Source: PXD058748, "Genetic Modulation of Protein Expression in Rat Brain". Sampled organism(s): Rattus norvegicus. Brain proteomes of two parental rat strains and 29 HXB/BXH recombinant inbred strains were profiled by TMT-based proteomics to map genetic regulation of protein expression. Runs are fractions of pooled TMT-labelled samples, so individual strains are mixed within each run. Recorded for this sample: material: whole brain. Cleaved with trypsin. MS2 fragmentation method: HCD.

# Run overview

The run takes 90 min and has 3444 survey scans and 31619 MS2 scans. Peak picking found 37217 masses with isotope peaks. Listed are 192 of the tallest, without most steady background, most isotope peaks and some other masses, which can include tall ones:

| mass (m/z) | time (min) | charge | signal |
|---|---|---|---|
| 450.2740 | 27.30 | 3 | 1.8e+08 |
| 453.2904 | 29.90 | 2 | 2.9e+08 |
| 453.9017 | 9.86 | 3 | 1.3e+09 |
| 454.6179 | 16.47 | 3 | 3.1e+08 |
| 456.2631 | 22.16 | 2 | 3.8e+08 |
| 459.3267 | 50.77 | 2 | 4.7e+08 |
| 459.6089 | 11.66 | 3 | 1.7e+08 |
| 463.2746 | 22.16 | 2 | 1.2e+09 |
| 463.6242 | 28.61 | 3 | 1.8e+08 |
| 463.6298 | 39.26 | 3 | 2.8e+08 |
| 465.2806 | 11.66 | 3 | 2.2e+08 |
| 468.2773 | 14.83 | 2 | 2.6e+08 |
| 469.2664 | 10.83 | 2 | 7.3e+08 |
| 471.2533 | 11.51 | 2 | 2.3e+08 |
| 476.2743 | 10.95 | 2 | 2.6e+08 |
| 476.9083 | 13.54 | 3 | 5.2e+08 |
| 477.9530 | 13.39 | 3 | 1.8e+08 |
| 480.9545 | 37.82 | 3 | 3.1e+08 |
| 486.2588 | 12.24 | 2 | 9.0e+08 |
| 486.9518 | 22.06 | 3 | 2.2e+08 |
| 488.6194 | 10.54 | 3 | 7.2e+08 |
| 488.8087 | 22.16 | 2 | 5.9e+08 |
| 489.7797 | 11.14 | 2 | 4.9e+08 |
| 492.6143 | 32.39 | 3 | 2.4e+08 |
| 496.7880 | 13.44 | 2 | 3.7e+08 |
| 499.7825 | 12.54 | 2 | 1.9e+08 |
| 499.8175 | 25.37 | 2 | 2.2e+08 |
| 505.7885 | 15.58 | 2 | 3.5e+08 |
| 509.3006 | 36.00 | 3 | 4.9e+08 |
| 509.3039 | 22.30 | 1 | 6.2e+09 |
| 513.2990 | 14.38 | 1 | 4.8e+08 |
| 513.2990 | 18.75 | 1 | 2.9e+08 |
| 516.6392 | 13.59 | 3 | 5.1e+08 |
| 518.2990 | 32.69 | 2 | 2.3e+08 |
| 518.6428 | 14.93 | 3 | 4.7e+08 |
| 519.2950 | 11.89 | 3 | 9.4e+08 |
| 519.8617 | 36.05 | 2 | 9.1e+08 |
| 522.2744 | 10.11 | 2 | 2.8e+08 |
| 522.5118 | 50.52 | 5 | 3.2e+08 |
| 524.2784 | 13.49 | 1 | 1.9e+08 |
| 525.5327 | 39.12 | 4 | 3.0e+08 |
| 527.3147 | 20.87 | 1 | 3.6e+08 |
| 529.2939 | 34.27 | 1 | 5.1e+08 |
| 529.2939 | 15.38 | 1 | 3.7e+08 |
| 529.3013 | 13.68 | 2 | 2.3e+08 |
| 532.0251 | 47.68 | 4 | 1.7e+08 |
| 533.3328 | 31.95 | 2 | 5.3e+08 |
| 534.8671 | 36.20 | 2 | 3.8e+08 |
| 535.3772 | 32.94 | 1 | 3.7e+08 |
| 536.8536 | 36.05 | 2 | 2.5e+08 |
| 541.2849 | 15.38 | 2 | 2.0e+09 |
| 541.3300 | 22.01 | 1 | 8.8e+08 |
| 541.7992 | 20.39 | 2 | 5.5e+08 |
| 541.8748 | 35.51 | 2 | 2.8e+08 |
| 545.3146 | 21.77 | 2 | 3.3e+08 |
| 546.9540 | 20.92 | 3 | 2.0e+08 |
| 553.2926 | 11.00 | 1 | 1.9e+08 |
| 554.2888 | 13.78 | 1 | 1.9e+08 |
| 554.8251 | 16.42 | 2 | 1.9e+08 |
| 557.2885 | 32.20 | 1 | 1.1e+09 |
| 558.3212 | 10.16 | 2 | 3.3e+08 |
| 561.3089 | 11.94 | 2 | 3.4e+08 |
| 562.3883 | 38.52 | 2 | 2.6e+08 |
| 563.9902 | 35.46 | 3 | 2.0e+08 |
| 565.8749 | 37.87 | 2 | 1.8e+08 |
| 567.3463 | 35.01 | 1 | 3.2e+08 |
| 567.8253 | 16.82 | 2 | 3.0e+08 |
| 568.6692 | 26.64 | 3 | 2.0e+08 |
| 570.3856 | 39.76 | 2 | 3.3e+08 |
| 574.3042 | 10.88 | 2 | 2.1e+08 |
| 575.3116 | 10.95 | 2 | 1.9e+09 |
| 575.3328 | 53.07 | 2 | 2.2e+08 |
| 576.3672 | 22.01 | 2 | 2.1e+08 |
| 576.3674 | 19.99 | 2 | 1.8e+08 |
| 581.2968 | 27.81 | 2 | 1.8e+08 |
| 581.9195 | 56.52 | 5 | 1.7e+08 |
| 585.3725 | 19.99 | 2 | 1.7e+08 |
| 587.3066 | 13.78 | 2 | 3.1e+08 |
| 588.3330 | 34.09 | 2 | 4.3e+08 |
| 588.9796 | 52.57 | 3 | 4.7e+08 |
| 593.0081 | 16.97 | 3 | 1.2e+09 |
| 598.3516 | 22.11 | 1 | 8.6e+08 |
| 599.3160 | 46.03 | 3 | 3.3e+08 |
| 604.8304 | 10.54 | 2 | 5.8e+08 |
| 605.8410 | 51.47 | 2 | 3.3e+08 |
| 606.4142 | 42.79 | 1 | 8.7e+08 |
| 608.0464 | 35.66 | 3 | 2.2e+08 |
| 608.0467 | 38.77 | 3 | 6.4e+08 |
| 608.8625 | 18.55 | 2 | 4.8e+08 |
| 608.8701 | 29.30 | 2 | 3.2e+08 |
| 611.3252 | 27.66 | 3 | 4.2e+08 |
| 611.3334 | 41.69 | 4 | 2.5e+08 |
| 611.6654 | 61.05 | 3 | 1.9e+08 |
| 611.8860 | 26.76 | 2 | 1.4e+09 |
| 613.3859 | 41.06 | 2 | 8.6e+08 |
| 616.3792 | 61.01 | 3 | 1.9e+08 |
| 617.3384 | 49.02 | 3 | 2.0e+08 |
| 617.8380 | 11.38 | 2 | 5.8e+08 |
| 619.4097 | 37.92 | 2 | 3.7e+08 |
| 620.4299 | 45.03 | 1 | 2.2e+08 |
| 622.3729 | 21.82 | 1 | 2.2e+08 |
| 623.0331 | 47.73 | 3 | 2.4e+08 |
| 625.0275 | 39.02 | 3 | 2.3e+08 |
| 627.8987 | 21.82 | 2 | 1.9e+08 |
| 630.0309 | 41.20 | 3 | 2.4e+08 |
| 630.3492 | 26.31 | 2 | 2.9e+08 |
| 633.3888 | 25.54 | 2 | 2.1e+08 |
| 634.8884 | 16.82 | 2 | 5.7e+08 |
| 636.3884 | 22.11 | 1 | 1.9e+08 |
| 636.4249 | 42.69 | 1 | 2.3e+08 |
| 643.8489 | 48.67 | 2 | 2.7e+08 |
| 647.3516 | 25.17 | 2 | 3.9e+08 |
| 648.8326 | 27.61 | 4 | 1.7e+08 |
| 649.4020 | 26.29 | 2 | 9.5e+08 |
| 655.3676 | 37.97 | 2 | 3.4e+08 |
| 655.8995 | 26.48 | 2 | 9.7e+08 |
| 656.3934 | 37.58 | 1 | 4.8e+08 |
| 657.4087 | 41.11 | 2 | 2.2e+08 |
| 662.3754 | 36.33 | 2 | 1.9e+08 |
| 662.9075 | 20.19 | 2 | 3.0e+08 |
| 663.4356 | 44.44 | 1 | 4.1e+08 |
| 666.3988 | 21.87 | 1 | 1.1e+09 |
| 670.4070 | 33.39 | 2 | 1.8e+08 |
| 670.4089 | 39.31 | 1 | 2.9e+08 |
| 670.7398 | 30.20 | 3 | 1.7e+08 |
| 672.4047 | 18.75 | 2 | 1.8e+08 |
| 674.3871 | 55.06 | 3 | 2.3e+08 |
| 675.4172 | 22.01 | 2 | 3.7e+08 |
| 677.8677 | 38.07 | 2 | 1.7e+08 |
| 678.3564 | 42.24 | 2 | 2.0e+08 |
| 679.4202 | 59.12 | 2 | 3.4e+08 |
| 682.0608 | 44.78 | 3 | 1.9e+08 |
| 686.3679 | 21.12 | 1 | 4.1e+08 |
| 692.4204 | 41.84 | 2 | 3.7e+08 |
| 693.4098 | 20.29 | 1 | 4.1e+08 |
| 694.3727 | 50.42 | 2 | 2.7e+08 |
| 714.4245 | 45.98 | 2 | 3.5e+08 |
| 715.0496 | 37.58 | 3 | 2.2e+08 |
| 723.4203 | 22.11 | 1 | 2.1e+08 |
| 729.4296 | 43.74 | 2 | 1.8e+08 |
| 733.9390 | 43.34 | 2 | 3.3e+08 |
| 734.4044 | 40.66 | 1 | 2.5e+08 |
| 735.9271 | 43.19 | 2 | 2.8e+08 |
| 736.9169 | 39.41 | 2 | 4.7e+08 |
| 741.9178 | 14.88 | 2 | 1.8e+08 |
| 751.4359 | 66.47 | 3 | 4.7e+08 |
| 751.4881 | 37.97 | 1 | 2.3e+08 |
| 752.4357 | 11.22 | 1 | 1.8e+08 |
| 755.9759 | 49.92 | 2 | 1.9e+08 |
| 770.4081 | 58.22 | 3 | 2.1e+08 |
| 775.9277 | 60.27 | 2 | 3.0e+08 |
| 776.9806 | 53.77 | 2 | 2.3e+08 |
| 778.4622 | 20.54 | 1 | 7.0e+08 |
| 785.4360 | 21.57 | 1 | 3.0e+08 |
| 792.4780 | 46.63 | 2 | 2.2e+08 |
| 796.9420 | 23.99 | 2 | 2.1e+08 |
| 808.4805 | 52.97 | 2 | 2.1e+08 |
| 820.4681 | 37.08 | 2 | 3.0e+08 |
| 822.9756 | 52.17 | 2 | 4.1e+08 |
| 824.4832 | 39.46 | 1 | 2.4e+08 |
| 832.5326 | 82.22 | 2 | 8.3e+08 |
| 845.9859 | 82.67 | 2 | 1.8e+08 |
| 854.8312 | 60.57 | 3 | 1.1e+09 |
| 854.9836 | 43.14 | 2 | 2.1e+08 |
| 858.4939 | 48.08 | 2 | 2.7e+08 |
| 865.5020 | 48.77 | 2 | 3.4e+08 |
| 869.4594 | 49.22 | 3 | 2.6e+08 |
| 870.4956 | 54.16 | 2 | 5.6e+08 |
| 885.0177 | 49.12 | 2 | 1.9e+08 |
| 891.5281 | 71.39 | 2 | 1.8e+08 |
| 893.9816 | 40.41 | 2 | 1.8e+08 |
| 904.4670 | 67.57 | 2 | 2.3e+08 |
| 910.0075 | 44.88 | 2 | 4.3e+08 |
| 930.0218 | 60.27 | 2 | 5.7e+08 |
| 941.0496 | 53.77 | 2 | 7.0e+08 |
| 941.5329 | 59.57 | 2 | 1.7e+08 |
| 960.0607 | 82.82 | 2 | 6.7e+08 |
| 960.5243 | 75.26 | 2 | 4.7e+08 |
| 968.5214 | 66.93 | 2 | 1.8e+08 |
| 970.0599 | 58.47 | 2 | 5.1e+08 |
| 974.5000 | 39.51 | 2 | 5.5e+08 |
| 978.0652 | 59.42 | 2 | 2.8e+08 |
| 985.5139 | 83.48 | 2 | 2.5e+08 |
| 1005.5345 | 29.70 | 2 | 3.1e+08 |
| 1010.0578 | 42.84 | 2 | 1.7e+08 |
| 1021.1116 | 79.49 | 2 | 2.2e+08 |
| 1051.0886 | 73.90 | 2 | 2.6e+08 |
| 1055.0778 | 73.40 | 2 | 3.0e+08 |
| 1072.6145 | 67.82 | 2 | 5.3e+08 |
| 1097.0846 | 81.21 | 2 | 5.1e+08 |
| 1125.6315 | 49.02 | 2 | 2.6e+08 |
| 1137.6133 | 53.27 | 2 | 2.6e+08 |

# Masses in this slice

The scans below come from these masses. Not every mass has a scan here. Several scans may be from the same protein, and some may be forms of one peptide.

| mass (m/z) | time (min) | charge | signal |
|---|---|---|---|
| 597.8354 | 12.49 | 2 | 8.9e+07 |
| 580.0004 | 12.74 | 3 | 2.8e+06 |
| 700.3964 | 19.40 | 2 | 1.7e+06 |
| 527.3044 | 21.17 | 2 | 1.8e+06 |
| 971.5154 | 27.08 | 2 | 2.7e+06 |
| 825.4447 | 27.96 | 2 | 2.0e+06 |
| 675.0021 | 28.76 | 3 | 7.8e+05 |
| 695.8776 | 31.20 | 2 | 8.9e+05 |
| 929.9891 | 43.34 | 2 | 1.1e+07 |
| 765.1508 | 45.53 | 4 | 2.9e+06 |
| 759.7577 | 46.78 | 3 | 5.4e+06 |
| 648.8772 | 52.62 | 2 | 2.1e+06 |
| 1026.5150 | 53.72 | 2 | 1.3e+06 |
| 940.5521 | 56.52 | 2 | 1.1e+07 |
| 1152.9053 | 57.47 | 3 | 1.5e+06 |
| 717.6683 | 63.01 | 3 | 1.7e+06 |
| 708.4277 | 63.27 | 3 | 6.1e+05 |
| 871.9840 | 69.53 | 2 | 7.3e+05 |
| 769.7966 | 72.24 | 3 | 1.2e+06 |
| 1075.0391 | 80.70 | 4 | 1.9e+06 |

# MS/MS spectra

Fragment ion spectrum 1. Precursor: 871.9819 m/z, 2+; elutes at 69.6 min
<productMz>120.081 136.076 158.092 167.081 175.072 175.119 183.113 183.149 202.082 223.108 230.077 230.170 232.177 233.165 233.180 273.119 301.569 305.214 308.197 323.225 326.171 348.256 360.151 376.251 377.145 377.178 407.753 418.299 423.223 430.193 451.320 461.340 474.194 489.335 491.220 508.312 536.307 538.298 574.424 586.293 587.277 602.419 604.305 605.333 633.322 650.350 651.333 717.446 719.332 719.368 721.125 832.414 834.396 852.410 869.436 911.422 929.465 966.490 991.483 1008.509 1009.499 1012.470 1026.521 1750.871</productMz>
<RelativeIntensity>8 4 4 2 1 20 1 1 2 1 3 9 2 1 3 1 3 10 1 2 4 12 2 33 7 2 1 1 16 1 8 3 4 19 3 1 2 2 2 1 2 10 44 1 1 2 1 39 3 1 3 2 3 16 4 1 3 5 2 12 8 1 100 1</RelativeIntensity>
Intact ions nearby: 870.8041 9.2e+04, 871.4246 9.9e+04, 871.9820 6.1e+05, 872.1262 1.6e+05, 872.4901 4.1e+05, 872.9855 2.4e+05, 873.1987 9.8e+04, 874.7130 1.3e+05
Suggested sequence: (+304.21)-ALLDPPLDLNSDR
Conf.: confident
Assignments:
158.092 y1-17
175.119 y1
202.082 NS internal
273.119 y2-17
305.214 cleaved tag
308.197 PPL internal
326.171 LDP internal
348.256 a1
360.151 y3-17
376.251 b1
377.178 y3
423.223 LDPP internal
430.193 DLNS internal
461.340 a2
474.194 y4-17
489.335 b2
491.220 y4
536.307 PPLDL internal
574.424 a3
586.293 y5-18
587.277 y5-17
602.419 b3
604.305 y5
650.350 PPLDLN internal
717.446 b4
719.332 y6
832.414 y7
929.465 y8
1008.509 y9-18
1009.499 y9-17
1026.521 y9

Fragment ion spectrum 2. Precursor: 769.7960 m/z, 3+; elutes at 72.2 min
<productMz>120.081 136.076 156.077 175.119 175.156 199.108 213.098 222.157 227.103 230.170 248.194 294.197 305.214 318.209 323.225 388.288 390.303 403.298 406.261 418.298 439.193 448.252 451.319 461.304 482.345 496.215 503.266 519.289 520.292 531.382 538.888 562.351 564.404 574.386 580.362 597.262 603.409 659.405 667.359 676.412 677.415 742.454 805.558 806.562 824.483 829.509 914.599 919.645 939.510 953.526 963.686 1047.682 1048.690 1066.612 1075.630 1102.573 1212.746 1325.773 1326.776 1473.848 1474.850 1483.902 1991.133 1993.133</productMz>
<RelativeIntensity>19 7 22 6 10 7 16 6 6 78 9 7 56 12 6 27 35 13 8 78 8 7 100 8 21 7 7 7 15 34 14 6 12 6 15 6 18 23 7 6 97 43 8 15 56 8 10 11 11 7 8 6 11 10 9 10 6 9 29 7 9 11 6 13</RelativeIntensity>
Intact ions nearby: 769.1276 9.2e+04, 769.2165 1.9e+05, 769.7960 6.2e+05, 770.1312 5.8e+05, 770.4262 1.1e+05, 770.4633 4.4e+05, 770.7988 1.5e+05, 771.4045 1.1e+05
Suggested sequence: (+304.21)-IIK(+304.21)LEYDFPEK(+304.21)
Conf.: confident
Assignments:
120.081 immonium F
136.076 immonium Y
199.108 PE-28 internal
227.103 PE internal
305.214 cleaved tag
390.303 a1
418.298 b1
451.319 y1
482.345 b3(2+)
531.382 b2
538.888 b4(2+)
562.351 y2-18
580.362 y2
603.409 b5(2+)
659.405 y3-18
677.415 y3
742.454 b7(2+)
824.483 y4
939.510 y5
963.686 b3
1102.573 y6
1483.902 b7

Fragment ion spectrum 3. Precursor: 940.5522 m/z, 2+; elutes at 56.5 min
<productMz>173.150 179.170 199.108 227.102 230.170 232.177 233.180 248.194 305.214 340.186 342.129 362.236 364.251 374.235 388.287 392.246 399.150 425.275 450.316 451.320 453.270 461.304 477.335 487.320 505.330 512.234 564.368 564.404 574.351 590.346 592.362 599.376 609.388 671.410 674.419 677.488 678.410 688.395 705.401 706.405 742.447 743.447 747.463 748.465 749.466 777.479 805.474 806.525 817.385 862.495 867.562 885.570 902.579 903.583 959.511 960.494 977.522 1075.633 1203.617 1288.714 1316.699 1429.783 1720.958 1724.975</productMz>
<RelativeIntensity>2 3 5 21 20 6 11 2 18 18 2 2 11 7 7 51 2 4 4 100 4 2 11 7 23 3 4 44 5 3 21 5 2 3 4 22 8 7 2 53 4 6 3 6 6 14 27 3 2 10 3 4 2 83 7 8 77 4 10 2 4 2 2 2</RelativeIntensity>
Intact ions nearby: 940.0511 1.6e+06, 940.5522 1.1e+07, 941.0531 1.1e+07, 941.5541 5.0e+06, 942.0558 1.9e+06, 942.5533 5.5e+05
Suggested sequence: (+304.21)-SLSNVGDPEIIK(+304.21)
Conf.: confident
Assignments:
199.108 PE-28 internal
227.102 PE internal
305.214 cleaved tag
340.186 PEI internal
342.129 DPE internal
364.251 a1
392.246 b1
399.150 GDPE internal
451.320 y1
453.270 PEII internal
477.335 a2
487.320 b2-18
505.330 b2
564.368 a3
564.404 y2
574.351 b3-18
592.362 b3
677.488 y3
678.410 a4
688.395 y10(2+)
706.405 b4
777.479 a5
805.474 b5
806.525 y4
862.495 b6
885.570 y5-18
903.583 y5
959.511 b7-18
960.494 b7-17
977.522 b7
1075.633 y7
1203.617 b9
1288.714 a10
1316.699 b10
1429.783 b11

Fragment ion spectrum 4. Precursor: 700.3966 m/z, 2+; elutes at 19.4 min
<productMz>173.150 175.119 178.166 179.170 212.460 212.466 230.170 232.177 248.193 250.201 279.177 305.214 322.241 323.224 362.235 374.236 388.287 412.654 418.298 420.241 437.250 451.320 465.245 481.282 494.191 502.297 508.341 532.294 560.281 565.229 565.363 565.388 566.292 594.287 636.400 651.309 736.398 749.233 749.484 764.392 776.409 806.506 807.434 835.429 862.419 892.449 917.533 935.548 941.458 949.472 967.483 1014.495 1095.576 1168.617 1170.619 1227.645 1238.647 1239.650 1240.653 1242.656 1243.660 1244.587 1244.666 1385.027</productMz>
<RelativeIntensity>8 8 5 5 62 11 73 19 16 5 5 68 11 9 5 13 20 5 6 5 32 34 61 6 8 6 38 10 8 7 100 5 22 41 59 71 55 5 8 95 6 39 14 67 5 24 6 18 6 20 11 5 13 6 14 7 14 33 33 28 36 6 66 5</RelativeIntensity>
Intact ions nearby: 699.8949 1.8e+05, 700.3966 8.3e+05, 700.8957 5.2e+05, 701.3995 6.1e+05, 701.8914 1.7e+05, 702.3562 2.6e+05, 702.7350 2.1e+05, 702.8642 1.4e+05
Suggested sequence: (+304.21)-C(+57.02)EGLAGGK(+304.21)
Conf.: confident
Assignments:
305.214 cleaved tag
437.250 a1
451.320 y1
465.245 b1
508.341 y2
565.363 y3
566.292 a2
594.287 b2
636.400 y4
651.309 b3
736.398 a4
749.484 y5
764.392 b4
806.506 y6
807.434 a5
835.429 b5
892.449 b6
917.533 y7-18
935.548 y7
949.472 b7

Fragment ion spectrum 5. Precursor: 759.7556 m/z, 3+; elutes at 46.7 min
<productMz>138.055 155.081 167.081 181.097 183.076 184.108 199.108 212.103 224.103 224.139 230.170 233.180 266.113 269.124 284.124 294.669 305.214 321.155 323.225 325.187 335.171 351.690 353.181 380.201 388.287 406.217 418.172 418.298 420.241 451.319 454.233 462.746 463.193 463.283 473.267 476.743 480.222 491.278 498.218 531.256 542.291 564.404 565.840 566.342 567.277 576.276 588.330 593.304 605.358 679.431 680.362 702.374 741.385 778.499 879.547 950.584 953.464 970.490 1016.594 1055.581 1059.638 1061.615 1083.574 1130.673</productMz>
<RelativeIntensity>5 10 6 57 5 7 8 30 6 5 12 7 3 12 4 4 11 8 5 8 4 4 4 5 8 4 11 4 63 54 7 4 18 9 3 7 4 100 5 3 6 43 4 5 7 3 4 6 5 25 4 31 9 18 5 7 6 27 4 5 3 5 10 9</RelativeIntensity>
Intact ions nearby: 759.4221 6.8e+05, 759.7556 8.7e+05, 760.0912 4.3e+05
Suggested sequence: (+304.21)-DAPNGPNLPM(+15.99)ATVDIK(+304.21)
Conf.: fairly confident
Assignments:
155.081 GP internal
184.108 PN-28 internal
212.103 PN internal
269.124 PNG internal
305.214 cleaved tag
325.187 PNL internal
420.241 b1
451.319 y1
463.283 a2
473.267 b2-18
480.222 PNGPN internal
491.278 b2
564.404 y2
588.330 b3
593.304 PNGPNL internal
679.431 y3
702.374 b4
741.385 b5-18
778.499 y4
879.547 y5
950.584 y6
953.464 b7-17
970.490 b7
1055.581 a8
1083.574 b8
1130.673 y8-64

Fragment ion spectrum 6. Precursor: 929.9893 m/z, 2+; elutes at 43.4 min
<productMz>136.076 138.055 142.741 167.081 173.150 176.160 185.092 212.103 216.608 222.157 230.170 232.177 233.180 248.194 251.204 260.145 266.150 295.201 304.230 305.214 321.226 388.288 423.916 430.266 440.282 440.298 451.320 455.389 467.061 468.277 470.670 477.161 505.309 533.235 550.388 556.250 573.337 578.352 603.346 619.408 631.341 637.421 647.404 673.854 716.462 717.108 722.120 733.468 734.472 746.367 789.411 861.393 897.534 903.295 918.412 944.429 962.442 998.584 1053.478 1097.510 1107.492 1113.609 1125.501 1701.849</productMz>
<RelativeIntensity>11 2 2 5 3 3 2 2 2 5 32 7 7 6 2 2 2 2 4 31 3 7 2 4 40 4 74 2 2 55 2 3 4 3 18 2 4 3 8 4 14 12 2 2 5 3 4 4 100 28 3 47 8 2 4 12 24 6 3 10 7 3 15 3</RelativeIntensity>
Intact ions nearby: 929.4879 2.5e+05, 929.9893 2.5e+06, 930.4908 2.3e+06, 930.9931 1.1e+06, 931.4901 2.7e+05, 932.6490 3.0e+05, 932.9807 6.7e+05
Suggested sequence: (+304.21)-YYDDTYPSVK(+304.21)
Conf.: confident
Assignments:
136.076 immonium Y
167.081 PS-18 internal
185.092 PS internal
305.214 cleaved tag
440.282 a1
451.320 y1
468.277 b1
550.388 y2
603.346 a2
619.408 y3-18
631.341 b2
637.421 y3
716.462 y4-18
734.472 y4
746.367 b3
861.393 b4
897.534 y5
944.429 b5-18
962.442 b5
998.584 y6
1097.510 a6
1107.492 b6-18
1113.609 y7
1125.501 b6

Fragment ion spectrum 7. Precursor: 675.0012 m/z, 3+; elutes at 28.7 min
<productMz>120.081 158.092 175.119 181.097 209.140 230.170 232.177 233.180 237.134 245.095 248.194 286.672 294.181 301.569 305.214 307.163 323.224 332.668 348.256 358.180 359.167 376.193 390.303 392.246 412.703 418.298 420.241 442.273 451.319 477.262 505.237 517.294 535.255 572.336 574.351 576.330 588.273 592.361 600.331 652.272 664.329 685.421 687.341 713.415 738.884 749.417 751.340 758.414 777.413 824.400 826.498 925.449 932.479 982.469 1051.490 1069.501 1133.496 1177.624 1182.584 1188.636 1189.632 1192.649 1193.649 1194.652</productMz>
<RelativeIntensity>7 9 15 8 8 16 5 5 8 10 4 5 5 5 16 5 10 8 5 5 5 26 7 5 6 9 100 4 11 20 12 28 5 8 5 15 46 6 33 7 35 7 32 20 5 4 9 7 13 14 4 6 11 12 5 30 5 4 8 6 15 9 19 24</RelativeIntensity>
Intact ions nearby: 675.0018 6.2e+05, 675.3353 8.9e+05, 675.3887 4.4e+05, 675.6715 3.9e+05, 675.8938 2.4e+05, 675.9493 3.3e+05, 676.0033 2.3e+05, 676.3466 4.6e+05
Suggested sequence: (+304.21)-DPM(+15.99)LLSGTHVM(+15.99)EGSGR
Conf.: confident
Assignments:
158.092 y1-17
175.119 y1
305.214 cleaved tag
358.180 y4-18
359.167 y4-17
376.193 y4
392.246 a1
420.241 b1
505.237 y5
517.294 b2
535.255 y15(3+)
588.273 y6-64
600.331 b3-64
652.272 y6
664.329 b3
687.341 y7-64
713.415 b4-64
749.417 a4
751.340 y7
777.413 b4
824.400 b12(2+)
826.498 b5-64
925.449 y9-64
982.469 y10-64
1069.501 y11-64
1133.496 y11
1182.584 y12-64

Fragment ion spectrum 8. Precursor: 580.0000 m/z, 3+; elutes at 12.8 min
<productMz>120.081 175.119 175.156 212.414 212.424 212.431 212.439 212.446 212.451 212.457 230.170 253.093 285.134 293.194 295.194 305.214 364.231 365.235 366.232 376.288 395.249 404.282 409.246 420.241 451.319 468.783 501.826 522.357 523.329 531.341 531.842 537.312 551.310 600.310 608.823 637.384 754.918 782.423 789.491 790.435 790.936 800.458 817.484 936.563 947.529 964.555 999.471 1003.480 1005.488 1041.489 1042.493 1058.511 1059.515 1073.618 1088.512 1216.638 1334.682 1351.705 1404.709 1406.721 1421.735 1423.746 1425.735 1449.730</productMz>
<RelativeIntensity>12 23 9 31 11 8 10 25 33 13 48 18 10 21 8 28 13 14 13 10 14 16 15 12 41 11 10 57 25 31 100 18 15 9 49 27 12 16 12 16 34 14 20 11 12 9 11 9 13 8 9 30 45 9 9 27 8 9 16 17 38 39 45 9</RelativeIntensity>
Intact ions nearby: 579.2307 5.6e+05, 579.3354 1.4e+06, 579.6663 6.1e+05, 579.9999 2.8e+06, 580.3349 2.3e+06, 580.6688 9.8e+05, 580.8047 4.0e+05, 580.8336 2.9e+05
Suggested sequence: (+304.21)-VRQEFHDAK(+304.21)
Conf.: confident
Assignments:
120.081 immonium F
305.214 cleaved tag
376.288 a1
404.282 b1
409.246 b4(2+)
451.319 y1
522.357 y2
551.310 b6(2+)
600.310 b7-17(2+)
608.823 b7(2+)
637.384 y3
789.491 a4
800.458 b4-17
817.484 b4
936.563 a5
947.529 b5-17
964.555 b5
1216.638 b7

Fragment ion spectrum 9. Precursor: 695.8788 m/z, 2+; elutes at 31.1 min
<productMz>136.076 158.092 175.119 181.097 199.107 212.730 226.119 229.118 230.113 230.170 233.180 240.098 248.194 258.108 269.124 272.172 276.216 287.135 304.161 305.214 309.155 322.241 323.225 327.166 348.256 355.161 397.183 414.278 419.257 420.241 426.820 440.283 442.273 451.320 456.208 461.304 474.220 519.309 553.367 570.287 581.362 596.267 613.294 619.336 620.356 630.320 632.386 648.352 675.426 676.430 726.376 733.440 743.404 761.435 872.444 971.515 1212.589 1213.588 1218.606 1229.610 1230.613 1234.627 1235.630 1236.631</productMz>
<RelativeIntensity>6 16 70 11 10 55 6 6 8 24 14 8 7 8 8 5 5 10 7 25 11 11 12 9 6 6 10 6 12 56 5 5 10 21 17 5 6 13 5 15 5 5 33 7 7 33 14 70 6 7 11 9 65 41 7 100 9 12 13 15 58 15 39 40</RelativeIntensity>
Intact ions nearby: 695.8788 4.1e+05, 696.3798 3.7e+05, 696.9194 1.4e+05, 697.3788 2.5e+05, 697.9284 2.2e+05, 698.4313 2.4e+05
Suggested sequence: (+304.21)-DVELPTQER
Conf.: fairly confident
Assignments:
158.092 y1-17
175.119 y1
181.097 PT-18 internal
199.107 PT internal
229.118 VE internal
230.113 TQ internal
240.098 QE-18 internal
258.108 QE internal
287.135 y2-17
304.161 y2
305.214 cleaved tag
309.155 PTQ-18 internal
327.166 PTQ internal
420.241 b1
456.208 PTQE internal
519.309 b2
613.294 y5-17
620.356 a3
630.320 y5
648.352 b3
726.376 y6-17
733.440 a4
743.404 y6
761.435 b4
872.444 y7
971.515 y8

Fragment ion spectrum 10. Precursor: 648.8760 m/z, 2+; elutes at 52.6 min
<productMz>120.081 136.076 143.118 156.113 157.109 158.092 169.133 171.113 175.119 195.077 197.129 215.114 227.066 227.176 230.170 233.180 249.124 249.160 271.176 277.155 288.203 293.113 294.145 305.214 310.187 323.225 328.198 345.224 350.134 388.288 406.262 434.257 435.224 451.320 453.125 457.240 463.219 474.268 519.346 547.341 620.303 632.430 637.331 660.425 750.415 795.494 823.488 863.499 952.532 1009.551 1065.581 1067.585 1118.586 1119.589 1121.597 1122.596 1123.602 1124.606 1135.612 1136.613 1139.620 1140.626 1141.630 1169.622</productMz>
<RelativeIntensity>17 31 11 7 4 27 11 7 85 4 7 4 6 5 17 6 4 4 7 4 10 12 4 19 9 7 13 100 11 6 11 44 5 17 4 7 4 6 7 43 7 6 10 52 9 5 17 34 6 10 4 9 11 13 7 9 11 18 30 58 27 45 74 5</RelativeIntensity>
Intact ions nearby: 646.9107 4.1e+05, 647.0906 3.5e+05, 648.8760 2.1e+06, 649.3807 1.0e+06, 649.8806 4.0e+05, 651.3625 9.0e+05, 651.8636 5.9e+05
Suggested sequence: (+304.21)-ELLYEGLR
Conf.: confident
Assignments:
136.076 immonium Y
143.118 GL-28 internal
157.109 y1-18
158.092 y1-17
171.113 GL internal
175.119 y1
227.176 LL internal
249.160 LY-28 internal
271.176 y2-17
277.155 LY internal
288.203 y2
293.113 YE internal
305.214 cleaved tag
328.198 y3-17
345.224 y3
350.134 YEG internal
406.262 a1
434.257 b1
457.240 y4-17
463.219 LYEG internal
474.268 y4
519.346 a2
547.341 b2
620.303 y5-17
632.430 a3
637.331 y5
660.425 b3
750.415 y6
795.494 a4
823.488 b4
863.499 y7
952.532 b5
1009.551 b6

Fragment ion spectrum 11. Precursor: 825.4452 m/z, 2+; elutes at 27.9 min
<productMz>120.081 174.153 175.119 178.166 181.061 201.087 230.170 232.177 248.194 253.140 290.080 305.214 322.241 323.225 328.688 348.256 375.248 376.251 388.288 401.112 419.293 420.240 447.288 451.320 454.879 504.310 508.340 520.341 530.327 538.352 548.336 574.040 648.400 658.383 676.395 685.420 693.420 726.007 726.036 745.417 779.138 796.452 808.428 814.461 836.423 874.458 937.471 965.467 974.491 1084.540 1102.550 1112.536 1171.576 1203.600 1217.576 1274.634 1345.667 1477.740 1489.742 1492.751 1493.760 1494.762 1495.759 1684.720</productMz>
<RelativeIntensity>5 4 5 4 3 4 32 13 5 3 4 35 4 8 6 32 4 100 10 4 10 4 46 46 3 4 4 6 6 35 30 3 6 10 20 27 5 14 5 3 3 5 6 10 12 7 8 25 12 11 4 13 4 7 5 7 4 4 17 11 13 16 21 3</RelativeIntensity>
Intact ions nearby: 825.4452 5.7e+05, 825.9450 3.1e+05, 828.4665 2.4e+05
Suggested sequence: (+304.21)-AATQC(+57.02)EFSK(+304.21)
Conf.: confident
Assignments:
120.081 immonium F
290.080 C(+57.02)E internal
305.214 cleaved tag
348.256 a1
376.251 b1
419.293 a2
447.288 b2
451.320 y1
520.341 a3
530.327 b3-18
538.352 y2
548.336 b3
648.400 a4
658.383 b4-18
676.395 b4
685.420 y3
796.452 y4-18
808.428 a5
814.461 y4
836.423 b5
937.471 a6
965.467 b6
974.491 y5
1084.540 y6-18
1102.550 y6
1112.536 b7
1203.600 y7
1274.634 y8

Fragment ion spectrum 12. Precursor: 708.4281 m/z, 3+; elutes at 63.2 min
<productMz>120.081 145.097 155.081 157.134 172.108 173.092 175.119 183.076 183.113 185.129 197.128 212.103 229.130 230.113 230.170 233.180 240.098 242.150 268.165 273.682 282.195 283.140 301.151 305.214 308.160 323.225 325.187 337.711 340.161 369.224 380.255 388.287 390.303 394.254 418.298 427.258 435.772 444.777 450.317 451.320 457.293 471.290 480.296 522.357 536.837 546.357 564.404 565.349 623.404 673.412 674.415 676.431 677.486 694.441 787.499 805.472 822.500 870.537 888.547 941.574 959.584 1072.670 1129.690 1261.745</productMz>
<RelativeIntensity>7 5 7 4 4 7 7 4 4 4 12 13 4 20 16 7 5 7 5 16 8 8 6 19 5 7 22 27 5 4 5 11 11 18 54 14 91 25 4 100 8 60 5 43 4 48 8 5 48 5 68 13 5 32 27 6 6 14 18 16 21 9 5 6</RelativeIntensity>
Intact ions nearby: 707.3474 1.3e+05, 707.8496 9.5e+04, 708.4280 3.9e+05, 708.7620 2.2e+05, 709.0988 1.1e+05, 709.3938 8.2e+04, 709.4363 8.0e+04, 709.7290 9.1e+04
Suggested sequence: (+304.21)-IQQLTALGATQATAK(+304.21)
Conf.: confident
Assignments:
145.097 TA-28 internal
155.081 TA-18 internal
157.134 AL-28 internal
173.092 TA internal
185.129 AL internal
212.103 TQ-18 internal
230.113 TQ internal
242.150 QL internal
283.140 ATQ-18 internal
301.151 ATQ internal
305.214 cleaved tag
390.303 a1
418.298 b1
451.320 y1
522.357 y2
546.357 b2
623.404 y3
674.415 b3
676.431 y4-18
694.441 y4
787.499 b4
805.472 y5-17
822.500 y5
870.537 b5-18
888.547 b5
941.574 b6-18
959.584 b6
1072.670 b7
1129.690 b8

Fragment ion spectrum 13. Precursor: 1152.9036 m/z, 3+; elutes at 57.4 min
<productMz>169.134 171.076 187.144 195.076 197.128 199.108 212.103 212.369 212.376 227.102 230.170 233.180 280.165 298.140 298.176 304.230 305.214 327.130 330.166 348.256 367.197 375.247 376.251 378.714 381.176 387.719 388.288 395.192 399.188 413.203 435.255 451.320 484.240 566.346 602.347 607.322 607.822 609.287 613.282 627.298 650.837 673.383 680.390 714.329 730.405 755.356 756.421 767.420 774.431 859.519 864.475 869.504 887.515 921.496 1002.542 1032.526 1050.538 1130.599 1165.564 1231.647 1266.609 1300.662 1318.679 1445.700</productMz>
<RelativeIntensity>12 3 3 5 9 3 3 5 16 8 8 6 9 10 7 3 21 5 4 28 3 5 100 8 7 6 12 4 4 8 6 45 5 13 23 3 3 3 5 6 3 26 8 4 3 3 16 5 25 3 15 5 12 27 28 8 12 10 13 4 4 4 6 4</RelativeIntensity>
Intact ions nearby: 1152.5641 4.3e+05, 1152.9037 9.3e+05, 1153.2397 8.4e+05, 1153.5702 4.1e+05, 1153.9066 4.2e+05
Suggested sequence: (+304.21)-APEATLDQTSPVTDAEM(+15.99)LTDEGPSNDK(+304.21)
Conf.: confident
Assignments:
169.134 PV-28 internal
197.128 PV internal
199.108 PE-28 internal
227.102 PE internal
280.165 PVT-18 internal
298.140 PEA internal
298.176 PVT internal
305.214 cleaved tag
330.166 TLD internal
348.256 a1
376.251 b1
399.188 PEAT internal
413.203 PVTD internal
451.320 y1
484.240 PVTDA internal
566.346 y2
602.347 b3
613.282 PVTDAE internal
627.298 PEATLD internal
673.383 b4
680.390 y3
755.356 y11-17(2+)
756.421 b5-18
767.420 y4
774.431 b5
859.519 a6
864.475 y5
869.504 b6-18
887.515 b6
921.496 y6
1002.542 b7
1032.526 y7-18
1050.538 y7
1130.599 b8
1165.564 y8
1231.647 b9
1266.609 y9
1300.662 b10-18
1318.679 b10

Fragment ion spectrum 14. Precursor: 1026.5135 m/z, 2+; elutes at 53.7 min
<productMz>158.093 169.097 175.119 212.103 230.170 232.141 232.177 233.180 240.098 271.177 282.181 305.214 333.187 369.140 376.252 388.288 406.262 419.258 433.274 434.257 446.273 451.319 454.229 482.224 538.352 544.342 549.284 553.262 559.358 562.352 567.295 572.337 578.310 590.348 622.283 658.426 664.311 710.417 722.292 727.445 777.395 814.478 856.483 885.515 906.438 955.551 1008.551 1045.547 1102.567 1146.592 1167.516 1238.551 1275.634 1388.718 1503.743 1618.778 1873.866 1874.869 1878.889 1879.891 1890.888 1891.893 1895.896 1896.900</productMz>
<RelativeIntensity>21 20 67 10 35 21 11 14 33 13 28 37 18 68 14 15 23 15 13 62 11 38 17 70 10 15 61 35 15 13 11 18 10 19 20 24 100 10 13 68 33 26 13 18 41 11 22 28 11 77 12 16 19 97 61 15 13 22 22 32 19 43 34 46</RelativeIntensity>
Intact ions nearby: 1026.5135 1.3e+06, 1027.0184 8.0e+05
Suggested sequence: (+304.21)-EDDLETC(+57.02)ASPALLTGR
Conf.: confident
Assignments:
158.093 y1-17
169.097 PA internal
175.119 y1
232.141 y2
282.181 PAL internal
305.214 cleaved tag
333.187 y3
406.262 a1
434.257 b1
446.273 y4
549.284 b2
559.358 y5
664.311 b3
710.417 y7-17
727.445 y7
777.395 b4
814.478 y8
885.515 y9
906.438 b5
1045.547 y10
1146.592 y11
1167.516 b7
1238.551 b8
1275.634 y12
1388.718 y13
1503.743 y14
1618.778 y15

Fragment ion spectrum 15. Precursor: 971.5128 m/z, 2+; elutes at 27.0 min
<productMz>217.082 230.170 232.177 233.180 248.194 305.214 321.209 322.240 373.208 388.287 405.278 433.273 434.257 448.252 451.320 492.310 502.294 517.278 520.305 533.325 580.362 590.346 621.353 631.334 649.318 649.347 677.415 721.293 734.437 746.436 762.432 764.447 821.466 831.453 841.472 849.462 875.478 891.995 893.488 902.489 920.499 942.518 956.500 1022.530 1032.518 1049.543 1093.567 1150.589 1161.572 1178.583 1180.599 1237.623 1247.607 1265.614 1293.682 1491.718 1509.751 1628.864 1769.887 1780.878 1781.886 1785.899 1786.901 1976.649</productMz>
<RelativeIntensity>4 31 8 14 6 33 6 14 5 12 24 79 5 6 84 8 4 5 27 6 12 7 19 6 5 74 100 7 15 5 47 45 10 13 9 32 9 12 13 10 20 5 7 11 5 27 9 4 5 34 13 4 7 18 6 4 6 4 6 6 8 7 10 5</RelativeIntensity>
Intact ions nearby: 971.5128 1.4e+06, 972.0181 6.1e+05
Suggested sequence: (+304.21)-QSELSAEESPEK(+304.21)
Conf.: confident
Assignments:
217.082 SE internal
305.214 cleaved tag
405.278 a1
433.273 b1
451.320 y1
492.310 a2
502.294 b2-18
520.305 b2
580.362 y2
621.353 a3
631.334 b3-18
649.347 b3
677.415 y3
734.437 a4
746.436 y4-18
762.432 b4
764.447 y4
821.466 a5
831.453 b5-18
849.462 b5
875.478 y5-18
893.488 y5
902.489 b6-18
920.499 b6
1022.530 y6
1032.518 b7-17
1049.543 b7
1093.567 y7
1150.589 a8
1178.583 b8
1180.599 y8
1237.623 a9
1247.607 b9-18
1265.614 b9
1293.682 y9
1491.718 b11
1509.751 y11

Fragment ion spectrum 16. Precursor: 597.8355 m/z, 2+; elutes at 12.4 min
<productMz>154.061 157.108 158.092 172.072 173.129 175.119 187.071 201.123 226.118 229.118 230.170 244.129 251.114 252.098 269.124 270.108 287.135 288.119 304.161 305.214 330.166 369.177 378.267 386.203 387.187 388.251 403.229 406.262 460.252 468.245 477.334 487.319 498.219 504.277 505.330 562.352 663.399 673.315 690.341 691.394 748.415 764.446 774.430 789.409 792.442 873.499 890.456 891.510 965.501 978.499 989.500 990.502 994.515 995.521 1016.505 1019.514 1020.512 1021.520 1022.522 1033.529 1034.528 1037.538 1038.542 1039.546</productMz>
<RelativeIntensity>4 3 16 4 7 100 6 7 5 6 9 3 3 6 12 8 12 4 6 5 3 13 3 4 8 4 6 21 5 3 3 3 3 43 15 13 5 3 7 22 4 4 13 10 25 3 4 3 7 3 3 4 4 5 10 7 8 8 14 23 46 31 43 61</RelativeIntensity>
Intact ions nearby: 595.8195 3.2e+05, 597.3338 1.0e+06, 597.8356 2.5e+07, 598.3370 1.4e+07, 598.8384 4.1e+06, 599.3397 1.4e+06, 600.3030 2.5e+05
Suggested sequence: (+304.21)-TVGETVER
Conf.: confident
Assignments:
157.108 y1-18
158.092 y1-17
173.129 TV-28 internal
175.119 y1
187.071 GE internal
201.123 TV internal
229.118 VE internal
244.129 y4-17(2+)
270.108 GET-18 internal
287.135 y2-17
288.119 GET internal
304.161 y2
305.214 cleaved tag
330.166 ETV internal
378.267 a1
386.203 y3-17
387.187 VGET internal
403.229 y3
406.262 b1
477.334 a2
487.319 b2-18
504.277 y4
505.330 b2
562.352 b3
663.399 a4
673.315 y6-17
690.341 y6
691.394 b4
764.446 a5
774.430 b5-18
789.409 y7
792.442 b5
873.499 b6-18
891.510 b6

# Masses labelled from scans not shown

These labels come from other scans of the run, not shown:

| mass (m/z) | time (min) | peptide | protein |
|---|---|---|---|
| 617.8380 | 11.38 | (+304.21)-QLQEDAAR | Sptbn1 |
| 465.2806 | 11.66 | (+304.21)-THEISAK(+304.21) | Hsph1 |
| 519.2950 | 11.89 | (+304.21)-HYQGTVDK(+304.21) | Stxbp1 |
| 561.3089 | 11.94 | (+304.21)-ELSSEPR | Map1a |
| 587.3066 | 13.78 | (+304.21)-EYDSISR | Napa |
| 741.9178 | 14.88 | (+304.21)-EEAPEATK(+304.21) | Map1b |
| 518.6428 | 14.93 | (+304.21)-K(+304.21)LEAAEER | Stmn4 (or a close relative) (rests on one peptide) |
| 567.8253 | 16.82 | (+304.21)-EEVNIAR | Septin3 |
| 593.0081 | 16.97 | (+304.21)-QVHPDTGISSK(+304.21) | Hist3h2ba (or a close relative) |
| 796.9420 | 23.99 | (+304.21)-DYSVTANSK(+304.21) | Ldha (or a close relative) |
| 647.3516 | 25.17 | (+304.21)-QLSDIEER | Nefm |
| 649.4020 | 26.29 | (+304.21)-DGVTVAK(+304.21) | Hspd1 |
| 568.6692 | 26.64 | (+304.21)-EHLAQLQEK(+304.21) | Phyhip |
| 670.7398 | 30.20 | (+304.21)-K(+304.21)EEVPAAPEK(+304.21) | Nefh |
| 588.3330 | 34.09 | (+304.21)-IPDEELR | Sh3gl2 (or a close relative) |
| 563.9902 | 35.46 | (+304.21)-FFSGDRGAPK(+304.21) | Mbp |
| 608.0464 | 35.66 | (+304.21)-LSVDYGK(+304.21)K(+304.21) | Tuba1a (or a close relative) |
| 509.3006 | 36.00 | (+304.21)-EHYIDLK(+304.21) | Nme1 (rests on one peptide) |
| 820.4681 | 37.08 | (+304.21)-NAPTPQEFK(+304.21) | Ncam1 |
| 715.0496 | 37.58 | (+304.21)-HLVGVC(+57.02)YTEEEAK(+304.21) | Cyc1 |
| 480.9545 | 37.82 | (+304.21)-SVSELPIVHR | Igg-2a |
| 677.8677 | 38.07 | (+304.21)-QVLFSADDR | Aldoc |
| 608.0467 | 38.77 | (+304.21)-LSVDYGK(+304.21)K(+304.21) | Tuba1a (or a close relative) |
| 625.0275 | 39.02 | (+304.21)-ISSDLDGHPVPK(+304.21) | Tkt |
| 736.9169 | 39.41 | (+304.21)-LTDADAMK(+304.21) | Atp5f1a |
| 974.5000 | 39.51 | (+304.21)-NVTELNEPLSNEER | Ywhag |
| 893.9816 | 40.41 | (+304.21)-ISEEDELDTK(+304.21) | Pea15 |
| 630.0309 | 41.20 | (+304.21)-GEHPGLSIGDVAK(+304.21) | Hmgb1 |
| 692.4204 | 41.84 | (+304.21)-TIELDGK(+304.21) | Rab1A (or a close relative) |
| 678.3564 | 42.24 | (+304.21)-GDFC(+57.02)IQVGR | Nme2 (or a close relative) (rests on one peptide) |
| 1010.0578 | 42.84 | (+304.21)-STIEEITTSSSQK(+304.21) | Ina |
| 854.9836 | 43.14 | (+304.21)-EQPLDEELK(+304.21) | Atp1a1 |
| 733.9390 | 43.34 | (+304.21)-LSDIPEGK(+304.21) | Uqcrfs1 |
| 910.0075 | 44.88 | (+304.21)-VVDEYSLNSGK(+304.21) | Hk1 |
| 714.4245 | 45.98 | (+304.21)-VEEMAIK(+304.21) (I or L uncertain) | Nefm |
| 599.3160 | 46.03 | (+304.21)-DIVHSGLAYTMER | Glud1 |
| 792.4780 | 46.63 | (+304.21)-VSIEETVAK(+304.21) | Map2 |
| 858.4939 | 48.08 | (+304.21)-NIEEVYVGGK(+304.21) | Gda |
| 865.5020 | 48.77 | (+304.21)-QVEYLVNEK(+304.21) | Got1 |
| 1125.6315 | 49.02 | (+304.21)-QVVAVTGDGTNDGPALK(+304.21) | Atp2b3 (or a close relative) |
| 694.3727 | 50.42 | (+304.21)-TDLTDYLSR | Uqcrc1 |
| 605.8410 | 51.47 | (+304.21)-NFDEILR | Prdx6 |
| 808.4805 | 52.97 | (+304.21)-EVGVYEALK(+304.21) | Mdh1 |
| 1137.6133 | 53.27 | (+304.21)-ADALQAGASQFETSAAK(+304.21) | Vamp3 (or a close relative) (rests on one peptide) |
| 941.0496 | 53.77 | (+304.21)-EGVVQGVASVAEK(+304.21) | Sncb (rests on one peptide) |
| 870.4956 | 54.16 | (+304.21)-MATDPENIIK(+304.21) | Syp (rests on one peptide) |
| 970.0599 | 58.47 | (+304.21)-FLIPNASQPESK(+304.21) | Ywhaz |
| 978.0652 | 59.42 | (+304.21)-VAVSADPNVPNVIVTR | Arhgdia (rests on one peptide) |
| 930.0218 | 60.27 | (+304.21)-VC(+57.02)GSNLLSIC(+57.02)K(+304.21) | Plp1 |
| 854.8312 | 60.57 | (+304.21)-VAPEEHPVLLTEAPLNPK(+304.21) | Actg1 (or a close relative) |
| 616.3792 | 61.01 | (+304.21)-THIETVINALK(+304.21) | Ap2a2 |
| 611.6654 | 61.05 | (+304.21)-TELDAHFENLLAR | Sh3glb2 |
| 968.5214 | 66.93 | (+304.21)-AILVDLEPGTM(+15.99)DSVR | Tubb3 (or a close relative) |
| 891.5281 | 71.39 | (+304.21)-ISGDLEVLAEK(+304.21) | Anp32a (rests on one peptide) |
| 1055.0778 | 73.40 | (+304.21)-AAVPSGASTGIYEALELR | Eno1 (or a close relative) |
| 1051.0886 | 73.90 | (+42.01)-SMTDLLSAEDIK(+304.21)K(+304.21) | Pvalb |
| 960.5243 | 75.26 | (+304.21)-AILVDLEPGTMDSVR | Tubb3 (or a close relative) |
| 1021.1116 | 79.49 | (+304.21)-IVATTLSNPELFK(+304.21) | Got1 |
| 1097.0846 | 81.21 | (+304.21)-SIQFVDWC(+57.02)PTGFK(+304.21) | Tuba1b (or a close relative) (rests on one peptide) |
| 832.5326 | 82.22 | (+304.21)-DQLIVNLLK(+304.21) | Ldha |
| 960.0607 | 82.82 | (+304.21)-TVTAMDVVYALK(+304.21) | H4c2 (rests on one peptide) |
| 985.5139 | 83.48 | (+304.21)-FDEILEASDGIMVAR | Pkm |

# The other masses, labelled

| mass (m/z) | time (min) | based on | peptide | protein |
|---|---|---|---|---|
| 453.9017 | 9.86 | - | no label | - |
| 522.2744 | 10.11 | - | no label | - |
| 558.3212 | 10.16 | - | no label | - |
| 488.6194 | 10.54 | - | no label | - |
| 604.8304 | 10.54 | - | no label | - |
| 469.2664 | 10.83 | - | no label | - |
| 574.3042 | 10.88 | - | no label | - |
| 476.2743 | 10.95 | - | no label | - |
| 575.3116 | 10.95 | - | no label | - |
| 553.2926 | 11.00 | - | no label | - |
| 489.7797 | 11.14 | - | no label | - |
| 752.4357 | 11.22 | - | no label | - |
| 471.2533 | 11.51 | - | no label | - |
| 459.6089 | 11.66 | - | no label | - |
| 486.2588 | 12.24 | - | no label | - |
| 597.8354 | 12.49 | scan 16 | (+304.21)-TVGETVER | Tars1 |
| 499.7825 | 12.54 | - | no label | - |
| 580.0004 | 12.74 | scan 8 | (+304.21)-VRQEFHDAK(+304.21) | Tars1 |
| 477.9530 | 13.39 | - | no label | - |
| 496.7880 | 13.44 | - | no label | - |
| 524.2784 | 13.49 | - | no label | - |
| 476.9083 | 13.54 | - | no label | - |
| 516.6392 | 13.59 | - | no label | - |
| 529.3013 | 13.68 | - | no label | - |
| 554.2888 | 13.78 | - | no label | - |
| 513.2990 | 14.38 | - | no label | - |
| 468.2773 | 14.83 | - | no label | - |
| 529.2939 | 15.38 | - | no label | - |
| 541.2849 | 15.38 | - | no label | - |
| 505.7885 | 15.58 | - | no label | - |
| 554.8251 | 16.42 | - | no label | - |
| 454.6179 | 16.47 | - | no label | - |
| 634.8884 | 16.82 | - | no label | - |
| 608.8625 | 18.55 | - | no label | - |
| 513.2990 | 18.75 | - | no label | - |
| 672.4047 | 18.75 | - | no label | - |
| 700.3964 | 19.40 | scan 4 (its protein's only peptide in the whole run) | (+304.21)-C(+57.02)EGLAGGK(+304.21) | Nptx2 (rests on one peptide) |
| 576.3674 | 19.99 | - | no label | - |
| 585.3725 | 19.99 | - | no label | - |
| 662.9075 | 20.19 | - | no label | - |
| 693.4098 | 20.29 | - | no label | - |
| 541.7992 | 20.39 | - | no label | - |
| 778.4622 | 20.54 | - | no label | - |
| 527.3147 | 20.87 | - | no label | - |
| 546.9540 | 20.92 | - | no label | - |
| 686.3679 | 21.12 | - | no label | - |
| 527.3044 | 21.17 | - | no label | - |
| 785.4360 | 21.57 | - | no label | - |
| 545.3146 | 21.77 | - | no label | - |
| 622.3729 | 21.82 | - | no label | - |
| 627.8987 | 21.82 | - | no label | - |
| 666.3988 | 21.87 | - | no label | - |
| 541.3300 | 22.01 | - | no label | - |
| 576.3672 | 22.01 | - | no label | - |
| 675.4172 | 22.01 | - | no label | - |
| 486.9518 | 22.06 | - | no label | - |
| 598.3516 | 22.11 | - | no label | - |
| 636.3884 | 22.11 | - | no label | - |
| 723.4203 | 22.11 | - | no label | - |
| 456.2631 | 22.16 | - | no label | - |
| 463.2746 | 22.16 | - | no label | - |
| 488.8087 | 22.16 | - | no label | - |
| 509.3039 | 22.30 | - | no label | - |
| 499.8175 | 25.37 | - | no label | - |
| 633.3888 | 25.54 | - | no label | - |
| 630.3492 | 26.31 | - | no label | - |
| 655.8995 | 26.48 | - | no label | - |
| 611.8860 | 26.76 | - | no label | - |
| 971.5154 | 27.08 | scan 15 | (+304.21)-QSELSAEESPEK(+304.21) | Ccdc93 |
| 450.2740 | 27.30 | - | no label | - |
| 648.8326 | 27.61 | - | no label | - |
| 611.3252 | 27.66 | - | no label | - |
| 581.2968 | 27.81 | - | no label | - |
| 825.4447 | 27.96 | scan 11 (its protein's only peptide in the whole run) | (+304.21)-AATQC(+57.02)EFSK(+304.21) | Dcun1d1 (rests on one peptide) |
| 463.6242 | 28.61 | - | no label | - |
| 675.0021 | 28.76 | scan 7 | (+304.21)-DPM(+15.99)LLSGTHVM(+15.99)EGSGR | Atp2b3 (or a close relative) |
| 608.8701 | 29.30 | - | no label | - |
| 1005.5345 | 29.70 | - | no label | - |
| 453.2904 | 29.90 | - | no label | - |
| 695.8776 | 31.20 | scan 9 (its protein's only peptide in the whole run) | (+304.21)-DVELPTQER | Adora2a (rests on one peptide) |
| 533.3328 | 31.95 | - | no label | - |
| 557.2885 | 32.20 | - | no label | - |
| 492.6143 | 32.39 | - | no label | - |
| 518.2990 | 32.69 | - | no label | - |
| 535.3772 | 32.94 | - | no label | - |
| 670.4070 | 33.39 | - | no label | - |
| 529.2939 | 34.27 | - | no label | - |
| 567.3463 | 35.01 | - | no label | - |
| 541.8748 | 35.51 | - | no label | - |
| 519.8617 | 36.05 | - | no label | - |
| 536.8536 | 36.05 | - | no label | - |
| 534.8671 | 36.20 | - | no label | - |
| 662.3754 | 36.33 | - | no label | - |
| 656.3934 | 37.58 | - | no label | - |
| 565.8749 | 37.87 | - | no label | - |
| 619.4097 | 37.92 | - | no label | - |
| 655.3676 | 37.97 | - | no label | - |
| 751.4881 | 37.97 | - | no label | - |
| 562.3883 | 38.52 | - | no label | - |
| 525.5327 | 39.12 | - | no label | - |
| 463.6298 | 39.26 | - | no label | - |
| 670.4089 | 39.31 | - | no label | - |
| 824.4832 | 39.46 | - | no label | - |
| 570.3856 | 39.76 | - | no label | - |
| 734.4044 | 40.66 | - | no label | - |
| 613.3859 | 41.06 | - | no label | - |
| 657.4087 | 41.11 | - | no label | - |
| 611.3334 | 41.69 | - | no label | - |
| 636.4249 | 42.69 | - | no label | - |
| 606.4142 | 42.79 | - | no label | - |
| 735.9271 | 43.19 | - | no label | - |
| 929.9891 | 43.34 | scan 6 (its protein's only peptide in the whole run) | (+304.21)-YYDDTYPSVK(+304.21) | Copz1 (rests on one peptide) |
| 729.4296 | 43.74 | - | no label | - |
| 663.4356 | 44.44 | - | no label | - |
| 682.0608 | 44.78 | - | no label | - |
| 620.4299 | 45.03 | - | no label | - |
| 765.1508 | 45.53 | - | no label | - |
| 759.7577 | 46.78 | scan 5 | (+304.21)-DAPNGPNLPM(+15.99)ATVDIK(+304.21) | Wasl |
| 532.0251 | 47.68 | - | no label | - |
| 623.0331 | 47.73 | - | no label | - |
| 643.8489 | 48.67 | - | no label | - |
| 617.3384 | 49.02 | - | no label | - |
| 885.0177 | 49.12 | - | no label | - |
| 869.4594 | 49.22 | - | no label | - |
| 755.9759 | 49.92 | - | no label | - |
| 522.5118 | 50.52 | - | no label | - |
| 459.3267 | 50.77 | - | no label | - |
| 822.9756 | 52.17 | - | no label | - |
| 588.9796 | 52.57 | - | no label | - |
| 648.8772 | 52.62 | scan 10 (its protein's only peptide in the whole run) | (+304.21)-ELLYEGLR | Sdk2 (rests on one peptide) |
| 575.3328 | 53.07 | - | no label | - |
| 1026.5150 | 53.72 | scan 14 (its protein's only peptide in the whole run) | (+304.21)-EDDLETC(+57.02)ASPALLTGR | Lrfn5 (rests on one peptide) |
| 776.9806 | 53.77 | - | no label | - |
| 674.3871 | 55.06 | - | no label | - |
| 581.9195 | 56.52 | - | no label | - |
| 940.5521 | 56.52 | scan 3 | (+304.21)-SLSNVGDPEIIK(+304.21) | Nrdc |
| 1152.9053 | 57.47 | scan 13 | (+304.21)-APEATLDQTSPVTDAEM(+15.99)LTDEGPSNDK(+304.21) | Fam169a |
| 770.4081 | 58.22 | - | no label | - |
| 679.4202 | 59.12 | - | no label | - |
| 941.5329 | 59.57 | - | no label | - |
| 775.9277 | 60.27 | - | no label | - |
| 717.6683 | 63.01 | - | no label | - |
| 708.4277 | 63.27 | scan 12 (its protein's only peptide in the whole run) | (+304.21)-IQQLTALGATQATAK(+304.21) | Pfdn5 (rests on one peptide) |
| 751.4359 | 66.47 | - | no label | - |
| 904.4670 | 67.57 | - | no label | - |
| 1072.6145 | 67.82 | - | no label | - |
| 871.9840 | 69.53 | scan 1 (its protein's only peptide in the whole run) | (+304.21)-ALLDPPLDLNSDR | Sh3bp4 (rests on one peptide) |
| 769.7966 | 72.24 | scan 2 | (+304.21)-IIK(+304.21)LEYDFPEK(+304.21) | Pdpk1 |
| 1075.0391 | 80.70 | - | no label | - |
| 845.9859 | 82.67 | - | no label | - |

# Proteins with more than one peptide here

- Scans 8 and 16: 2 peptides of Threonine--tRNA ligase 1, cytoplasmic (Tars1, Q5XHY5). These scans cover residues 609-617 and 672-679 of its 695 residues.